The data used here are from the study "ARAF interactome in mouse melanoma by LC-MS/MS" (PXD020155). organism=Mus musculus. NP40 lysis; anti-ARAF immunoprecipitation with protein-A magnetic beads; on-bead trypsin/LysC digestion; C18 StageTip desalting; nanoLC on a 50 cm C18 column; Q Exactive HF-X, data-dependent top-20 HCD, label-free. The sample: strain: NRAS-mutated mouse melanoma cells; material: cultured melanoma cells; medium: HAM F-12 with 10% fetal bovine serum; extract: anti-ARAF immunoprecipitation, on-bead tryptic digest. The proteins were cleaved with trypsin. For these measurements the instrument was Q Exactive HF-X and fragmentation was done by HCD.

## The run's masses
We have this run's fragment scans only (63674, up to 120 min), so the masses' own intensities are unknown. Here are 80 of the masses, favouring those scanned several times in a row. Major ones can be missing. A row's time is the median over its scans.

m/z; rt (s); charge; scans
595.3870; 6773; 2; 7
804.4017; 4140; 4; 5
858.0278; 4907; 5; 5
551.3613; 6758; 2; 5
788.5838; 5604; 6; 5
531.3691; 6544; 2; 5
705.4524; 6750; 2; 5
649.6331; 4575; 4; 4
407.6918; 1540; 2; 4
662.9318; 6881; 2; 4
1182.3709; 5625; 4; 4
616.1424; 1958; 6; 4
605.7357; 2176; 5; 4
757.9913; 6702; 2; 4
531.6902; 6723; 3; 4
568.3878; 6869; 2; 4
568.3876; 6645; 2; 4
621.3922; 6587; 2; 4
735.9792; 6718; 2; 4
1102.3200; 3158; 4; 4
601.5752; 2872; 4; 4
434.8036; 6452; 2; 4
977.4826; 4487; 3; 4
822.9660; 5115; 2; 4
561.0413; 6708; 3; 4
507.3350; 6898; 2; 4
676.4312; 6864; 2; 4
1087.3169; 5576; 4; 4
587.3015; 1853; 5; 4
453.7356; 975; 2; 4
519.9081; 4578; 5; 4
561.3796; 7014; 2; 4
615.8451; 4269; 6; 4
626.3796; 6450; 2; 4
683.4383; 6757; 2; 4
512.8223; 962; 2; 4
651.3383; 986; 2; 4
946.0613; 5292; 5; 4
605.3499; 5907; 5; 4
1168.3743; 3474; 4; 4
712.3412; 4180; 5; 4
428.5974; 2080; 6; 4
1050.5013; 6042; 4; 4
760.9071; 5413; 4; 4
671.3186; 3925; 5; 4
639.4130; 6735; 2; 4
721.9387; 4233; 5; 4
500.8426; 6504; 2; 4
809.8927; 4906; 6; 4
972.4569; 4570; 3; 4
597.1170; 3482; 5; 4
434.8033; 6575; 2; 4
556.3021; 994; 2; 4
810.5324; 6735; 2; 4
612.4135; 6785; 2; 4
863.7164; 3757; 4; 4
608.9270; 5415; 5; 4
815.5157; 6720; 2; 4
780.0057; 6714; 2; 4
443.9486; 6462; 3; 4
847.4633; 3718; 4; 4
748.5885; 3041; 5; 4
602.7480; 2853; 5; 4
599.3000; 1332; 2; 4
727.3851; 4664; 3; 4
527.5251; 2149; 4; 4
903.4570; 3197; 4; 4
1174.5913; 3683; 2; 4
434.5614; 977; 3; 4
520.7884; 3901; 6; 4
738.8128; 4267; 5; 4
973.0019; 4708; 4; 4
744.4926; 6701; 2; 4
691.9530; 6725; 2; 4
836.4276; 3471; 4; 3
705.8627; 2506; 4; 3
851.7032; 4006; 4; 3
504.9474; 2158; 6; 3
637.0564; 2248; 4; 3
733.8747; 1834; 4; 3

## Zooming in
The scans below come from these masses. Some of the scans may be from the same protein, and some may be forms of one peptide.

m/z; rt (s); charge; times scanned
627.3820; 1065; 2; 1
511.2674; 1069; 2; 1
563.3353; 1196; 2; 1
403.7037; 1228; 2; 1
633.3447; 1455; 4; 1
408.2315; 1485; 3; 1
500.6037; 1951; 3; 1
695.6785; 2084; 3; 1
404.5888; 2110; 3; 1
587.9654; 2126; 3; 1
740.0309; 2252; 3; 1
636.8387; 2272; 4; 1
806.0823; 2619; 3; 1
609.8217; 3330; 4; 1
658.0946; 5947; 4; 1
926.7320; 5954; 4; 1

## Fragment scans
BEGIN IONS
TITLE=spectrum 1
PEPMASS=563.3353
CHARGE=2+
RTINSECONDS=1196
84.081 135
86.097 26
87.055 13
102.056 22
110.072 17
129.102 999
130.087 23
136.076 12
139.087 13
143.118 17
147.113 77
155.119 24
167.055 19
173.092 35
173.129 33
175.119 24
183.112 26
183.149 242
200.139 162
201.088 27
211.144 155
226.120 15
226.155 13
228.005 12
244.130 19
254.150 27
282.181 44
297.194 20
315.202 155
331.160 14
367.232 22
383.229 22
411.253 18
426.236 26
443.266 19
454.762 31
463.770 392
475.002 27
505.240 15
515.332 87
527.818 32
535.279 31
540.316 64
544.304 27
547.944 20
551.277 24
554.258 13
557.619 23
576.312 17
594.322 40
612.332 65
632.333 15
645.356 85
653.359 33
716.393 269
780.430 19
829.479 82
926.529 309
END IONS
Candidates:
1. AKPLATTQPAK, probability 99%
Protein: Microtubule-associated protein 4 (Map4, P27546)
What each peak is:
y1: 147.113
y3: 315.202
y4: 443.266
y5: 544.304
y6: 645.356
y7: 716.393
y8: 829.479
y9: 926.529
y9^2: 463.770
y10^2: 527.818
b2: 200.139
b3: 297.194
b9^2: 454.762
y1-H2O: 129.102
y1-NH3: 130.087
y4-NH3: 426.236
b2-NH3: 183.112
internal AT: 173.092
internal PL-CO: 183.149
internal PL: 211.144
internal QP: 226.120
internal KP: 226.155
internal PLA: 282.181
internal TTQ: 331.160
internal PLAT: 383.229
internal PLATTQ: 612.332
Imm-K-NH3: 84.081
Imm-L/I: 86.097

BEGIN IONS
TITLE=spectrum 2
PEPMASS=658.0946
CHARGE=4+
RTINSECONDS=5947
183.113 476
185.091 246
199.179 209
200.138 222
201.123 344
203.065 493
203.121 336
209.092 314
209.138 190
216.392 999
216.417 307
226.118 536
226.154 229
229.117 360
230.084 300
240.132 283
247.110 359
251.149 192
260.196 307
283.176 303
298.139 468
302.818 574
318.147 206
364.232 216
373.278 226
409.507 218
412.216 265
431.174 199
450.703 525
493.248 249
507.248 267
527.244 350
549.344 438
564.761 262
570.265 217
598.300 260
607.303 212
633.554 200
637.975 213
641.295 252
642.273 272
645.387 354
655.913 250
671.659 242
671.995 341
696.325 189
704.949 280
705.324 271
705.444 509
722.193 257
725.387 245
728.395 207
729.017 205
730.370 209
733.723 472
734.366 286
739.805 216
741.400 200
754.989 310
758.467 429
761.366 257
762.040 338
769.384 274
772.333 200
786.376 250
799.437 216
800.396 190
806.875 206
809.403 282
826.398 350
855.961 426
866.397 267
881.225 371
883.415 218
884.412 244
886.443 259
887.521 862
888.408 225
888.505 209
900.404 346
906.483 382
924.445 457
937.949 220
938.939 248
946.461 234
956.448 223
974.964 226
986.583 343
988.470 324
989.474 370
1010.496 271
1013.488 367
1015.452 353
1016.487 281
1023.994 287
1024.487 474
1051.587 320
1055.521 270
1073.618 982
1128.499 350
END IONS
Candidates:
1. DSLDPSFTHAMQLLSVEIEKIQK, probability 90%
Protein: KH domain-containing, RNA-binding, signal transduction-associated protein 1 (Khdrbs1, Q60749)
What each peak is:
y5: 645.387
y6: 758.467
y7: 887.521
y8: 986.583
y9: 1073.618
y18^2: 1051.587
y19^3: 733.723
b2: 203.065
b4: 431.174
b3-H2O: 298.139
b10-H2O^2: 527.244

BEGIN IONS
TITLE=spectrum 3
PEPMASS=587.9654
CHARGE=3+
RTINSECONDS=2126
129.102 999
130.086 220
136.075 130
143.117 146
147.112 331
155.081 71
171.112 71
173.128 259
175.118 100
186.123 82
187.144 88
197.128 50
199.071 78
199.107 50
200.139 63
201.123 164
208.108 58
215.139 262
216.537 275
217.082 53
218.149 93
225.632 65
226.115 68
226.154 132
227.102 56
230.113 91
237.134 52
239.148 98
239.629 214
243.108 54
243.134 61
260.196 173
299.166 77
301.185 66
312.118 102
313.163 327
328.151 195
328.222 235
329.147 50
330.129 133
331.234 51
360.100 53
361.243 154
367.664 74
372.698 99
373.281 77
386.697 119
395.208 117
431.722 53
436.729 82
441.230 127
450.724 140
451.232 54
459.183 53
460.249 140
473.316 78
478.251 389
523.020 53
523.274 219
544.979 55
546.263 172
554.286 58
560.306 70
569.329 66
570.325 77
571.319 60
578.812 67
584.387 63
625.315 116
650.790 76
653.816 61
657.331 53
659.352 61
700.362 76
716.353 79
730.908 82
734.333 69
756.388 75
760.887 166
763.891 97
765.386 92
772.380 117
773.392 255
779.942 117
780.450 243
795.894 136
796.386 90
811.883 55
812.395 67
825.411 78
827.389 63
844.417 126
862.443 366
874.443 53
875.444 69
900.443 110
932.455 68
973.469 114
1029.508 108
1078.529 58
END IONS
Candidates:
1. RSPHFFQPTNQQFK, probability 90%
Protein: THO complex subunit 1 (Thoc1, Q8R3N6)
What each peak is:
y1: 147.112
y6: 765.386
y7: 862.443
y7^2: 431.722
b4: 478.251
b4^2: 239.629
b5: 625.315
b5^2: 313.163
b6: 772.380
b6^2: 386.697
b7: 900.443
b7^2: 450.724
y1-H2O: 129.102
y1-NH3: 130.086
y8-NH3: 973.469

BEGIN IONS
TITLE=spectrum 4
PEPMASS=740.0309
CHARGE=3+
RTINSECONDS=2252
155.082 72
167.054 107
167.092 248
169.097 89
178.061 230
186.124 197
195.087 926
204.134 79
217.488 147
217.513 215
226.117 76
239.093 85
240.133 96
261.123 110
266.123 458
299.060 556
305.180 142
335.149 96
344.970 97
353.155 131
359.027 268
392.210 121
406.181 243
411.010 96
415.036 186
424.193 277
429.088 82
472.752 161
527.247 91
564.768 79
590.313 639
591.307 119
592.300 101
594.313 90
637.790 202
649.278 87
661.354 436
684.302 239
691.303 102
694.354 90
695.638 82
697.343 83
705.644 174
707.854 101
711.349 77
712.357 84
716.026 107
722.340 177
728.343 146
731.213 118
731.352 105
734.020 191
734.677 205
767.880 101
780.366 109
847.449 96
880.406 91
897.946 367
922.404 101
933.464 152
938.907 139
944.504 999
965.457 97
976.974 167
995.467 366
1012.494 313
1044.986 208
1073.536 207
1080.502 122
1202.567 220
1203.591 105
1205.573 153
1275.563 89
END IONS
Candidates:
1. GHASAPYFGKEEPSVAPTSTGK, probability 99%
Protein: NADH dehydrogenase [ubiquinone] 1 alpha subcomplex assembly factor 2 (Ndufaf2, Q3TLI6)
What each peak is:
y2: 204.134
y3: 305.180
y4: 392.210
y6: 590.313
y7: 661.354
y9: 847.449
y10: 944.504
y10^2: 472.752
y11: 1073.536
y12: 1202.567
y14^2: 694.354
y15^2: 767.880
y17^2: 897.946
y18^2: 933.464
y19^2: 976.974
y20^2: 1012.494
b2: 195.087
b3: 266.123
b4: 353.155
b5: 424.193
b6^2: 261.123
b7: 684.302
b12^2: 637.790
y2-H2O: 186.124
b4-H2O: 335.149
b5-H2O: 406.181
a2: 167.092
p-H2O^3: 734.020
internal AP: 169.097

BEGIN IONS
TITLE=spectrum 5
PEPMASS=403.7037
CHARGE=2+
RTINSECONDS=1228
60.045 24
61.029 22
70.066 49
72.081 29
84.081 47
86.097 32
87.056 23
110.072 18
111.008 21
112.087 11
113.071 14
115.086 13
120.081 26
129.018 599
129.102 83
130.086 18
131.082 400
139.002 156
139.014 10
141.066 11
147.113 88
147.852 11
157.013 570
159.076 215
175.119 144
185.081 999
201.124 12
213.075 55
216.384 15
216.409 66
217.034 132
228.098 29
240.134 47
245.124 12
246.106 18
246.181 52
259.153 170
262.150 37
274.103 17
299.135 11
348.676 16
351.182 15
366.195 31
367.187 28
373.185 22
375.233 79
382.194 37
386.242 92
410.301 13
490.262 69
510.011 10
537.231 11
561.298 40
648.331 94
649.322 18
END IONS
Candidates:
1. SASADLSR, probability 99%
Protein: Microtubule-associated protein 4 (Map4, P27546)
What each peak is:
y1: 175.119
y2: 262.150
y3: 375.233
y4: 490.262
y5: 561.298
y6: 648.331
b2: 159.076
b3: 246.106
y2-NH3: 245.124
y7-H2O^2: 351.182
b2-H2O: 141.066
b3-H2O: 228.098
b4-H2O: 299.135
a1: 60.045
a2: 131.082
internal SAD: 274.103
Imm-L/I: 86.097
Imm-R-NH3: 112.087

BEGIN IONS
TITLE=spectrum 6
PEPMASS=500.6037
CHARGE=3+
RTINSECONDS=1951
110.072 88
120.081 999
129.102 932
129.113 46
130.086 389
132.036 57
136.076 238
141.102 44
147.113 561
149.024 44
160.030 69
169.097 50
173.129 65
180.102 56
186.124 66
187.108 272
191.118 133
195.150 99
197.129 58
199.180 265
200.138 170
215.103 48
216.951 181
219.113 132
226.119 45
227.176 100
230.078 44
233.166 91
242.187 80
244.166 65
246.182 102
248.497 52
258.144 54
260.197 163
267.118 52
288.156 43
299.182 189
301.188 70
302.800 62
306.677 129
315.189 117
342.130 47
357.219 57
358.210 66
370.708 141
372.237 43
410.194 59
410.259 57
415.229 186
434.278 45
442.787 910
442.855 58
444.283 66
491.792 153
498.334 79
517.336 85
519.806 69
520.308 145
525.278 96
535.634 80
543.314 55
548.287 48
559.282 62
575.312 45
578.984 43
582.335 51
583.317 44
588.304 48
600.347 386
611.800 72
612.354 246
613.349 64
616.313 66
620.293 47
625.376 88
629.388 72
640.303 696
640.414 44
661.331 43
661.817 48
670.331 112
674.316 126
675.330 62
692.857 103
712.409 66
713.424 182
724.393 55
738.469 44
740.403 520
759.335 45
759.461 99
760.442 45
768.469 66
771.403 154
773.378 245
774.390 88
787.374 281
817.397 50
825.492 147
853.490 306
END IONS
Candidates:
1. RAAPEDFLGKGPNK, probability 99%
Protein: THO complex subunit 1 (Thoc1, Q8R3N6)
What each peak is:
y1: 147.113
y3: 358.210
y4: 415.229
y6: 600.347
y7: 713.424
y7^2: 357.219
b3: 299.182
b5: 525.278
b6: 640.303
b7: 787.374
y1-H2O: 129.102
y1-NH3: 130.086
y6-NH3: 583.317
a1: 129.113
internal PED: 342.130
Imm-F: 120.081

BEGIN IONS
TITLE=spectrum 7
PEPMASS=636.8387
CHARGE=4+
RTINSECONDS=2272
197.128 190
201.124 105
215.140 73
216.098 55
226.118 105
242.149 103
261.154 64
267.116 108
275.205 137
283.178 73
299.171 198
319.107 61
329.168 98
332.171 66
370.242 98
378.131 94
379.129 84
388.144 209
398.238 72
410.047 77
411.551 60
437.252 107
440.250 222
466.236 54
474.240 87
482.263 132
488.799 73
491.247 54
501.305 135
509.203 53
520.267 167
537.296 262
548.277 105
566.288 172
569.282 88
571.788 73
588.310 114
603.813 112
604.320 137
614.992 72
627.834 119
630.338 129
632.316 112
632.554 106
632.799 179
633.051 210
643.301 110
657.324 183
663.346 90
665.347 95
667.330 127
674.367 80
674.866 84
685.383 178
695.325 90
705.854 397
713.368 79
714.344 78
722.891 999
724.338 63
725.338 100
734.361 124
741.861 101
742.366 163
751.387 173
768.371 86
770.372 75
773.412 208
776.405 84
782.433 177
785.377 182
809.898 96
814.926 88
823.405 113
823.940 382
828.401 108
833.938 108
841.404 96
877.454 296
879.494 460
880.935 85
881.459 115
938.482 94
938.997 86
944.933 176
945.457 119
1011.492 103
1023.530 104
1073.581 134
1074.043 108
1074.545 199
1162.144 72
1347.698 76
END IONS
Candidates:
1. AAVGVTGNDITTPPNKEPPPSPEKK, probability 99%
Protein: Microtubule-associated protein 4 (Map4, P27546)
What each peak is:
y2: 275.205
y4: 501.305
y6: 685.383
y7: 782.433
y8: 879.494
y8^2: 440.250
y12^2: 674.367
y13^2: 722.891
y13^3: 482.263
y14^2: 773.412
y15^2: 823.940
y19^2: 1023.530
y20^2: 1074.043
b3: 242.149
b4: 299.171
b5: 398.238
b9: 785.377
y15-H2O^2: 814.926
a5: 370.242
internal TGND: 388.144
internal PPNK: 437.252
internal PPNKEP: 663.346
y12^2+i: 674.866
y20^2+i: 1074.545

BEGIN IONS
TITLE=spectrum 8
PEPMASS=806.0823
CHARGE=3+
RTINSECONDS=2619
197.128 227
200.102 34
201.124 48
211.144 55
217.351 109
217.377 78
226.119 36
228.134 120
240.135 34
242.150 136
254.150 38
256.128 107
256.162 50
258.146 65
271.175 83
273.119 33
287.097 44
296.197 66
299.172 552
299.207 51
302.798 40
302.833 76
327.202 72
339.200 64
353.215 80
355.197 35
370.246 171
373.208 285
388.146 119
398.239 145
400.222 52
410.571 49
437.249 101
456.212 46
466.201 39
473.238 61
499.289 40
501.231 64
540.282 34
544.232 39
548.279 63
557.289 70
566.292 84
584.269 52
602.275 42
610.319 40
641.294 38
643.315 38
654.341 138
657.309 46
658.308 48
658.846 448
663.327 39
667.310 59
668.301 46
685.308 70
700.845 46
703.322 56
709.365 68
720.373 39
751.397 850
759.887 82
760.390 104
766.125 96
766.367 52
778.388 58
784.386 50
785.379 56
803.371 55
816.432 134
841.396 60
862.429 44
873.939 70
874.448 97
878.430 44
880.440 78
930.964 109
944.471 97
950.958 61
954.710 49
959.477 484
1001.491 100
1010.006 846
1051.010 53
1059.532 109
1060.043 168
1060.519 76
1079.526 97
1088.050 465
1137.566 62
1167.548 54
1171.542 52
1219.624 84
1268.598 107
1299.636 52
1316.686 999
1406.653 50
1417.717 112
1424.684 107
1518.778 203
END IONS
Compared with scan 7, the neutral mass is about 128.10 Da lighter. Recurring here: scan 7's b3, b4, b5 and b9. Shifted by that mass, divided by the ion's charge: that scan's y4 to 373.208 (y3 here), y6 to 557.289 (y5 here), y7 to 654.341 (y6 here), y8 to 751.397 (y7 here), y12^2 to 610.319 (y11^2 here).
Candidates:
1. AAVGVTGNDITTPPNKEPPPSPEK, probability 99%
Protein: Microtubule-associated protein 4 (Map4, P27546)
What each peak is:
y3: 373.208
y5: 557.289
y6: 654.341
y7: 751.397
y8: 880.440
y11: 1219.624
y11^2: 610.319
y12: 1316.686
y12^2: 658.846
y13: 1417.717
y13^2: 709.365
y14: 1518.778
y14^2: 759.887
y15^2: 816.432
y16^2: 873.939
y17^2: 930.964
y18^2: 959.477
y19^2: 1010.006
y20^2: 1059.532
y21^2: 1088.050
y22^2: 1137.566
b3: 242.150
b4: 299.172
b5: 398.239
b6: 499.289
b9: 785.379
y2-H2O: 258.146
y3-H2O: 355.197
y8-H2O: 862.429
y12-NH3: 1299.636
y13-NH3^2: 700.845
y18-NH3^2: 950.958
y19-NH3^2: 1001.491
y20-NH3^2: 1051.010
y21-NH3^2: 1079.526
b16-NH3^2: 760.390
a4: 271.175
a5: 370.246
internal VT: 201.124
internal AVG: 228.134
internal TGN: 273.119
internal GND: 287.097
internal AVGV: 327.202
internal TGND: 388.146
internal PPNK: 437.249
internal PPNKE: 566.292
y16^2+i: 874.448
y20^2+i: 1060.043

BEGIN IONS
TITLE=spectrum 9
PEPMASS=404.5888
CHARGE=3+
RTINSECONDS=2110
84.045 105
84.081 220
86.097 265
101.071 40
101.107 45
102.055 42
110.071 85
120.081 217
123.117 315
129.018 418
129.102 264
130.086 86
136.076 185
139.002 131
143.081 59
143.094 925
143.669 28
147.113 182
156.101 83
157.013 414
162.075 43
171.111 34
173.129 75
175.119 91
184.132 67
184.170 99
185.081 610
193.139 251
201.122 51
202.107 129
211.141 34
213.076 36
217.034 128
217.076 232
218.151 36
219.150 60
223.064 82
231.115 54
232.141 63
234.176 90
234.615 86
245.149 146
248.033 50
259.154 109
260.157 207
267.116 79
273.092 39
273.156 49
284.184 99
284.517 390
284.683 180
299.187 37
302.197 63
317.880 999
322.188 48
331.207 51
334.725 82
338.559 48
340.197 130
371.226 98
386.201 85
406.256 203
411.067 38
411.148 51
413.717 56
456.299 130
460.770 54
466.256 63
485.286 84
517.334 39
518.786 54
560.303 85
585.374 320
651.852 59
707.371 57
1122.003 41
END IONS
Candidates: unidentified

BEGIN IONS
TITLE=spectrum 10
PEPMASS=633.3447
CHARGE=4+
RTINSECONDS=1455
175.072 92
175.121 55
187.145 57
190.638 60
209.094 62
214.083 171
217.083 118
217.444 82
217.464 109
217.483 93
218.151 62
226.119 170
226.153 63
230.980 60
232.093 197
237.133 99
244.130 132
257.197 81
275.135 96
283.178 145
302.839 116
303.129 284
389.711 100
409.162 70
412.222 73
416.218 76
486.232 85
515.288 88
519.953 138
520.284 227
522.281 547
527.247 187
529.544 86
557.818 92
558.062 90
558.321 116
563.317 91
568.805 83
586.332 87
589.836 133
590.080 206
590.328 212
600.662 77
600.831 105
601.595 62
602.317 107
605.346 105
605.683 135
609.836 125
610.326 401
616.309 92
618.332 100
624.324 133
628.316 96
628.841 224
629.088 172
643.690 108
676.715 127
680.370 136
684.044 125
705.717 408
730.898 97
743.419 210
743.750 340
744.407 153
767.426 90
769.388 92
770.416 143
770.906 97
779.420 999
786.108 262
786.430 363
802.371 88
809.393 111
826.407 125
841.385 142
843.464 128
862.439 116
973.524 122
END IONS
Candidates:
1. SSGALSVDKKPTSTKPSSSAPRVSR, probability 99%
Protein: Microtubule-associated protein 4 (Map4, P27546)
What each peak is:
y1: 175.121
y10^2: 522.281
y11^2: 586.332
y14^2: 730.898
y15^2: 779.420
y15^3: 519.953
y16^2: 843.464
y17^3: 605.346
y18^3: 643.690
y19^3: 676.715
y20^3: 705.717
y21^3: 743.419
y23^3: 786.108
b2: 175.072
b3: 232.093
b4: 303.129
b5: 416.218
b7: 602.317
b10: 973.524
b14^2: 680.370
b15^2: 744.407
y15-H2O^2: 770.416
y15-NH3^2: 770.906
b3-H2O: 214.083
a4: 275.135
p-H2O^4: 628.841
p-NH3^4: 629.088
internal DK: 244.130
internal KK: 257.197
internal PTSTK: 515.288
internal PSSSAP: 527.247
y15^3+i: 520.284
y17^3+i: 605.683
y21^3+i: 743.750

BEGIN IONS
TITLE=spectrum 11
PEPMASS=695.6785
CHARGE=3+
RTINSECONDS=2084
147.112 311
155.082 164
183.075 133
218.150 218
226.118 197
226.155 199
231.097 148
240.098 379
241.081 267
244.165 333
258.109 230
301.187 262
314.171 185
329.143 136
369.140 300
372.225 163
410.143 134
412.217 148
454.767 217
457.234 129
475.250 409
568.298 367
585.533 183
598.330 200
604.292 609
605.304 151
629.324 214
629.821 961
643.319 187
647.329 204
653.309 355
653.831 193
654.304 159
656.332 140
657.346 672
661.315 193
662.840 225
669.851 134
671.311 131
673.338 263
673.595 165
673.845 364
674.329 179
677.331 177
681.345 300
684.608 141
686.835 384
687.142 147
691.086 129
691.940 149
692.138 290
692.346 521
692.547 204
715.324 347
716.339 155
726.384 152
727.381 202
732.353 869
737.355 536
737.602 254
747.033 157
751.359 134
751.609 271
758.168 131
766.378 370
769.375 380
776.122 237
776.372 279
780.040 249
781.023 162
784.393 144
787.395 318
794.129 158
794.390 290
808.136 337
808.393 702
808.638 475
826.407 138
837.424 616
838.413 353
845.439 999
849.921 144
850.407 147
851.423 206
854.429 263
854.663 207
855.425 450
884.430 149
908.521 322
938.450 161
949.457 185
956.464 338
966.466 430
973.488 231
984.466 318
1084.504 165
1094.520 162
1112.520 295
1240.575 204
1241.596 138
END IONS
Candidates:
1. EEQQRLAEQQLQEEQAK, probability 98%
Protein: Inner centromere protein (Incenp, Q9WU62)
What each peak is:
y1: 147.112
y2: 218.150
y4: 475.250
y5: 604.292
y6: 732.353
y7: 845.439
y8: 973.488
b5: 671.311
b6: 784.393
b7: 855.425
b8: 984.466
b9: 1112.520
b10: 1240.575
b11^2: 677.331
y4-H2O: 457.234
y6-NH3: 715.324
y8-NH3: 956.464
b2-H2O: 241.081
b3-H2O: 369.140
b5-H2O: 653.309
b6-H2O: 766.378
b7-H2O: 837.424
b7-NH3: 838.413
b8-H2O: 966.466
b9-H2O: 1094.520
a2: 231.097
internal LAE: 314.171
internal AEQ: 329.143

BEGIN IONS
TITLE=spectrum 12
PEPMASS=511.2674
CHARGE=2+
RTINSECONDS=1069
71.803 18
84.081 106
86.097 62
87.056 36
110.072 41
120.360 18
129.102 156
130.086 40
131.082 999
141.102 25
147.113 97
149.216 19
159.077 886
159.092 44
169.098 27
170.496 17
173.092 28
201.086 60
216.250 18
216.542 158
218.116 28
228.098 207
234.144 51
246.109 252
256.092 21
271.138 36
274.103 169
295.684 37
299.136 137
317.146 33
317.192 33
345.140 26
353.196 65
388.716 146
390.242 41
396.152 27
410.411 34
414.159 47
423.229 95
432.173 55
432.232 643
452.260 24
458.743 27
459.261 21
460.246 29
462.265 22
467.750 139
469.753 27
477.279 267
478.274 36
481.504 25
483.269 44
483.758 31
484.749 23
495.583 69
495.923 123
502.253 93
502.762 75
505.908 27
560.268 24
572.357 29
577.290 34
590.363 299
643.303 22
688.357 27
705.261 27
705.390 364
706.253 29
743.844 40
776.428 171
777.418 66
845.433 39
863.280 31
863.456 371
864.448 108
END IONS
Relative to scan 5, the neutral mass is about 215.13 Da heavier. Recurring here: scan 5's b2 and b3. Shifted by that mass: scan 5's y1 to 390.242 (y3 here), y2 to 477.279 (y4 here), y3 to 590.363 (y5 here), y4 to 705.390 (y6 here), y5 to 776.428 (y7 here).
Candidates:
1. SASADLSRSK, probability 99%
Protein: Microtubule-associated protein 4 (Map4, P27546)
What each peak is:
y1: 147.113
y2: 234.144
y3: 390.242
y4: 477.279
y5: 590.363
y5^2: 295.684
y6: 705.390
y6^2: 353.196
y7: 776.428
y7^2: 388.716
y8: 863.456
y8^2: 432.232
y9^2: 467.750
b2: 159.077
b3: 246.109
b4: 317.146
b5: 432.173
y1-H2O: 129.102
y1-NH3: 130.086
y4-NH3: 460.246
y5-H2O: 572.357
y6-NH3: 688.357
y8-H2O^2: 423.229
y9-H2O^2: 458.743
b3-H2O: 228.098
b4-H2O: 299.136
b5-H2O: 414.159
a2: 131.082
a3: 218.116
internal SAD-H2O: 256.092
internal SAD: 274.103
internal ASAD: 345.140
Imm-K-NH3: 84.081
Imm-L/I: 86.097

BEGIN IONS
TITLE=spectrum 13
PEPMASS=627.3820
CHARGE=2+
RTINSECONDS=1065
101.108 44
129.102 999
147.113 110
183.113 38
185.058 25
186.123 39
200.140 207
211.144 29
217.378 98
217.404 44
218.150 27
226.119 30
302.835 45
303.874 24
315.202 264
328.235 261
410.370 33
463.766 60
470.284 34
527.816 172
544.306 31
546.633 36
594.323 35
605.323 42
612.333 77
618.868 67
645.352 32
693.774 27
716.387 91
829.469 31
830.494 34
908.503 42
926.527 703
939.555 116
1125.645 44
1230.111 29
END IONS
Against scan 1, the neutral mass is about 128.09 Da heavier. The peaks in common include scan 1's y3, y5, y6, y7, y8, y9, y9^2 and y10^2. Moved by the same mass: scan 1's b2 to 328.235 (b3 here).
Candidates:
1. KAKPLATTQPAK, probability 99%
Protein: Microtubule-associated protein 4 (Map4, P27546)
What each peak is:
y1: 147.113
y2: 218.150
y3: 315.202
y5: 544.306
y6: 645.352
y7: 716.387
y8: 829.469
y9: 926.527
y9^2: 463.766
y10^2: 527.816
y11: 1125.645
b2: 200.140
b3: 328.235
b9: 939.555
b9^2: 470.284
y1-H2O: 129.102
y9-H2O: 908.503
b2-NH3: 183.113
a1: 101.108
p-NH3^2: 618.868
internal PL: 211.144
internal QP: 226.119
internal PLATTQ: 612.333

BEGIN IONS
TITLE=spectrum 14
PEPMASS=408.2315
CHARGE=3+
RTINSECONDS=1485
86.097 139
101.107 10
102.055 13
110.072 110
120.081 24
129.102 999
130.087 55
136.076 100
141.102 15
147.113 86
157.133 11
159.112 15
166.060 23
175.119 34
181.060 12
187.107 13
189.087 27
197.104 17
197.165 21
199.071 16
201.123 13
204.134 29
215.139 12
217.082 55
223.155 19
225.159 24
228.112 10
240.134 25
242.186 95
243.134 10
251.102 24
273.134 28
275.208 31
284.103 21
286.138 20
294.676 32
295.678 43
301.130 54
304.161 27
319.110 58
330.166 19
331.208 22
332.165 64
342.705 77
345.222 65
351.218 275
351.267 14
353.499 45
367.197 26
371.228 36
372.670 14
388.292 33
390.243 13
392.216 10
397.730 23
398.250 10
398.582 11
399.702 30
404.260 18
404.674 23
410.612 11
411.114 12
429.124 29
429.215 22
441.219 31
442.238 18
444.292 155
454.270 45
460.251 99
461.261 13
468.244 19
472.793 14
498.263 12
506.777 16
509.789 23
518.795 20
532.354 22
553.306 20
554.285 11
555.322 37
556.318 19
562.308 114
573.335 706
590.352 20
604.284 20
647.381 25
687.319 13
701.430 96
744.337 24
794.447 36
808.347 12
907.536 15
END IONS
Candidates:
1. VSELFDKTRK, probability 90%
Protein: Sorting nexin-6 (Snx6, Q6P8X1)
What each peak is:
y1: 147.113
y3: 404.260
y4: 532.354
y5: 647.381
y6: 794.447
y6^2: 397.730
y7: 907.536
y7^2: 454.270
y8^2: 518.795
y9^2: 562.308
b2: 187.107
y1-H2O: 129.102
y1-NH3: 130.087
y8-H2O^2: 509.789
y9-H2O^2: 553.306
a2: 159.112
Imm-L/I: 86.097
Imm-K: 101.107
Imm-E: 102.055
Imm-F: 120.081

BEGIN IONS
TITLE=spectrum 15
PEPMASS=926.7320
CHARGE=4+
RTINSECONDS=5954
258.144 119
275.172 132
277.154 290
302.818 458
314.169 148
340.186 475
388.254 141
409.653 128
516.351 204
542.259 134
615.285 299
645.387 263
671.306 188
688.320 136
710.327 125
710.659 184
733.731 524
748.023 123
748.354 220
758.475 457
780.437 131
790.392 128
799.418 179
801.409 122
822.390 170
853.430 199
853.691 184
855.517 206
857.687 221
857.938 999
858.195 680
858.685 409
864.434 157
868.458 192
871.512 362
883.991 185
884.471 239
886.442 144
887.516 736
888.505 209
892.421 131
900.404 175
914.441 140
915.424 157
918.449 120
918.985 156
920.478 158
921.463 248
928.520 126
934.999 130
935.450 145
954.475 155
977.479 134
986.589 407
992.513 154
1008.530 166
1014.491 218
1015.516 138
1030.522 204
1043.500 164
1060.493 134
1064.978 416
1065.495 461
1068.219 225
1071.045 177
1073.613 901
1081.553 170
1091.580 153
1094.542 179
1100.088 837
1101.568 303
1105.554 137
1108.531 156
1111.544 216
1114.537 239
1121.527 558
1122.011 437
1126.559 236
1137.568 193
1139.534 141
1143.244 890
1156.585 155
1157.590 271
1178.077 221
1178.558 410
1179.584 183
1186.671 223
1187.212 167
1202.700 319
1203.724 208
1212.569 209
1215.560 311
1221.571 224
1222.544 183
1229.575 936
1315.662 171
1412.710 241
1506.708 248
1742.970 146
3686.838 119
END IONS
Against scan 2, this peptide measures about 1074.55 Da heavier. Recurring here: that scan's y5, y6, y7, y8, y9 and y19^3.
Candidates:
1. YLPELMAEKDSLDPSFTHAMQLLSVEIEKIQK, probability 90%
Protein: KH domain-containing, RNA-binding, signal transduction-associated protein 1 (Khdrbs1, Q60749)
What each peak is:
y2: 275.172
y3: 388.254
y4: 516.351
y5: 645.387
y6: 758.475
y7: 887.516
y8: 986.589
y9: 1073.613
y15^2: 883.991
y19^2: 1100.088
y19^3: 733.731
y20^2: 1157.590
y30^3: 1143.244
y30^4: 857.687
b2: 277.154
y2-NH3: 258.144
y19-NH3^2: 1091.580
b19-NH3^2: 1064.978
internal LPE: 340.186
internal PELMA: 542.259
internal PELMAE: 671.306

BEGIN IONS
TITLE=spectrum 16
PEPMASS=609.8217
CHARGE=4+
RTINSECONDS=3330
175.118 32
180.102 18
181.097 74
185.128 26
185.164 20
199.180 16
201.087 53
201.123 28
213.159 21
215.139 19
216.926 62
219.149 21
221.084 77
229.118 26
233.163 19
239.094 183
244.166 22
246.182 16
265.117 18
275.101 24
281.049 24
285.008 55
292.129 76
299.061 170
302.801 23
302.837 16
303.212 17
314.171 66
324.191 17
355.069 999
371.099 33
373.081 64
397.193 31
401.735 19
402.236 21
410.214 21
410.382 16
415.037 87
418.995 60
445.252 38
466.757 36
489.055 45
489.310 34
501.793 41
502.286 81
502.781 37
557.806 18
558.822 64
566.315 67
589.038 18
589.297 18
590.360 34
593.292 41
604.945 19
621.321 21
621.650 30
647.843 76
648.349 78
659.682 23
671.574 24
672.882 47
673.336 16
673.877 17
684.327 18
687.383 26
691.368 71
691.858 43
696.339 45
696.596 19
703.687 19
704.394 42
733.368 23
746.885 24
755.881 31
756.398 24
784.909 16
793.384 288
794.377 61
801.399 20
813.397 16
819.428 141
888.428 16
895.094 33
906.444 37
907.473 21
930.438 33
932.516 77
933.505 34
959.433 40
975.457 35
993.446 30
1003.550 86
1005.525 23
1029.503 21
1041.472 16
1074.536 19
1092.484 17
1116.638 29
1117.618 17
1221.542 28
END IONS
Candidates:
1. YQLEKEDSVEVLAIDNTSVRK, probability 99%
Protein: Methylmalonyl-CoA mutase, mitochondrial (Mmut, P16332)
What each peak is:
y2: 303.212
y4: 489.310
y5: 590.360
y6: 704.394
y7: 819.428
y7^2: 410.214
y8: 932.516
y8^2: 466.757
y9: 1003.550
y9^2: 502.286
y10: 1116.638
y10^2: 558.822
y12^2: 672.882
b2: 292.129
b8: 993.446
b10: 1221.542
y6-NH3: 687.383
b2-NH3: 275.101
b8-H2O: 975.457

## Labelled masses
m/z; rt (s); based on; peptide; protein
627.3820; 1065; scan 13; KAKPLATTQPAK; Map4
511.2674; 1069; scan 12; SASADLSRSK; Map4
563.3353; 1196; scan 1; AKPLATTQPAK; Map4
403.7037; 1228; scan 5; SASADLSR; Map4
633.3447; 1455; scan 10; SSGALSVDKKPTSTKPSSSAPRVSR; Map4
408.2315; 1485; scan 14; VSELFDKTRK; Snx6
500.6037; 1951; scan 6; RAAPEDFLGKGPNK; Thoc1
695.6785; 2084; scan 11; EEQQRLAEQQLQEEQAK; Incenp
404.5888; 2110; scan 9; unlabelled; -
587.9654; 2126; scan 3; RSPHFFQPTNQQFK; Thoc1
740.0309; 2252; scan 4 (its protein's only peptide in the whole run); GHASAPYFGKEEPSVAPTSTGK; Ndufaf2 (rests on one peptide)
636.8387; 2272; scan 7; AAVGVTGNDITTPPNKEPPPSPEKK; Map4
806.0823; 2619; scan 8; AAVGVTGNDITTPPNKEPPPSPEK; Map4
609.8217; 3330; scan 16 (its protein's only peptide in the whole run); YQLEKEDSVEVLAIDNTSVRK; Mmut (rests on one peptide)
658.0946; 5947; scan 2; DSLDPSFTHAMQLLSVEIEKIQK; Khdrbs1
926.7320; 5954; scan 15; YLPELMAEKDSLDPSFTHAMQLLSVEIEKIQK; Khdrbs1

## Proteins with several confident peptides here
- Scans 1, 5, 7, 8, 10, 12 and 13: 7 peptides of Microtubule-associated protein 4 (Map4, P27546). These scans cover residues 647-682, 826-835 and 871-895 of its 1125 residues.
- Scans 2 and 15: 2 peptides of KH domain-containing, RNA-binding, signal transduction-associated protein 1 (Khdrbs1, Q60749). These scans cover residues 103-134 of its 443 residues.
- Scans 3 and 6: 2 peptides of THO complex subunit 1 (Thoc1, Q8R3N6). These scans cover residues 416-429 and 503-516 of its 657 residues.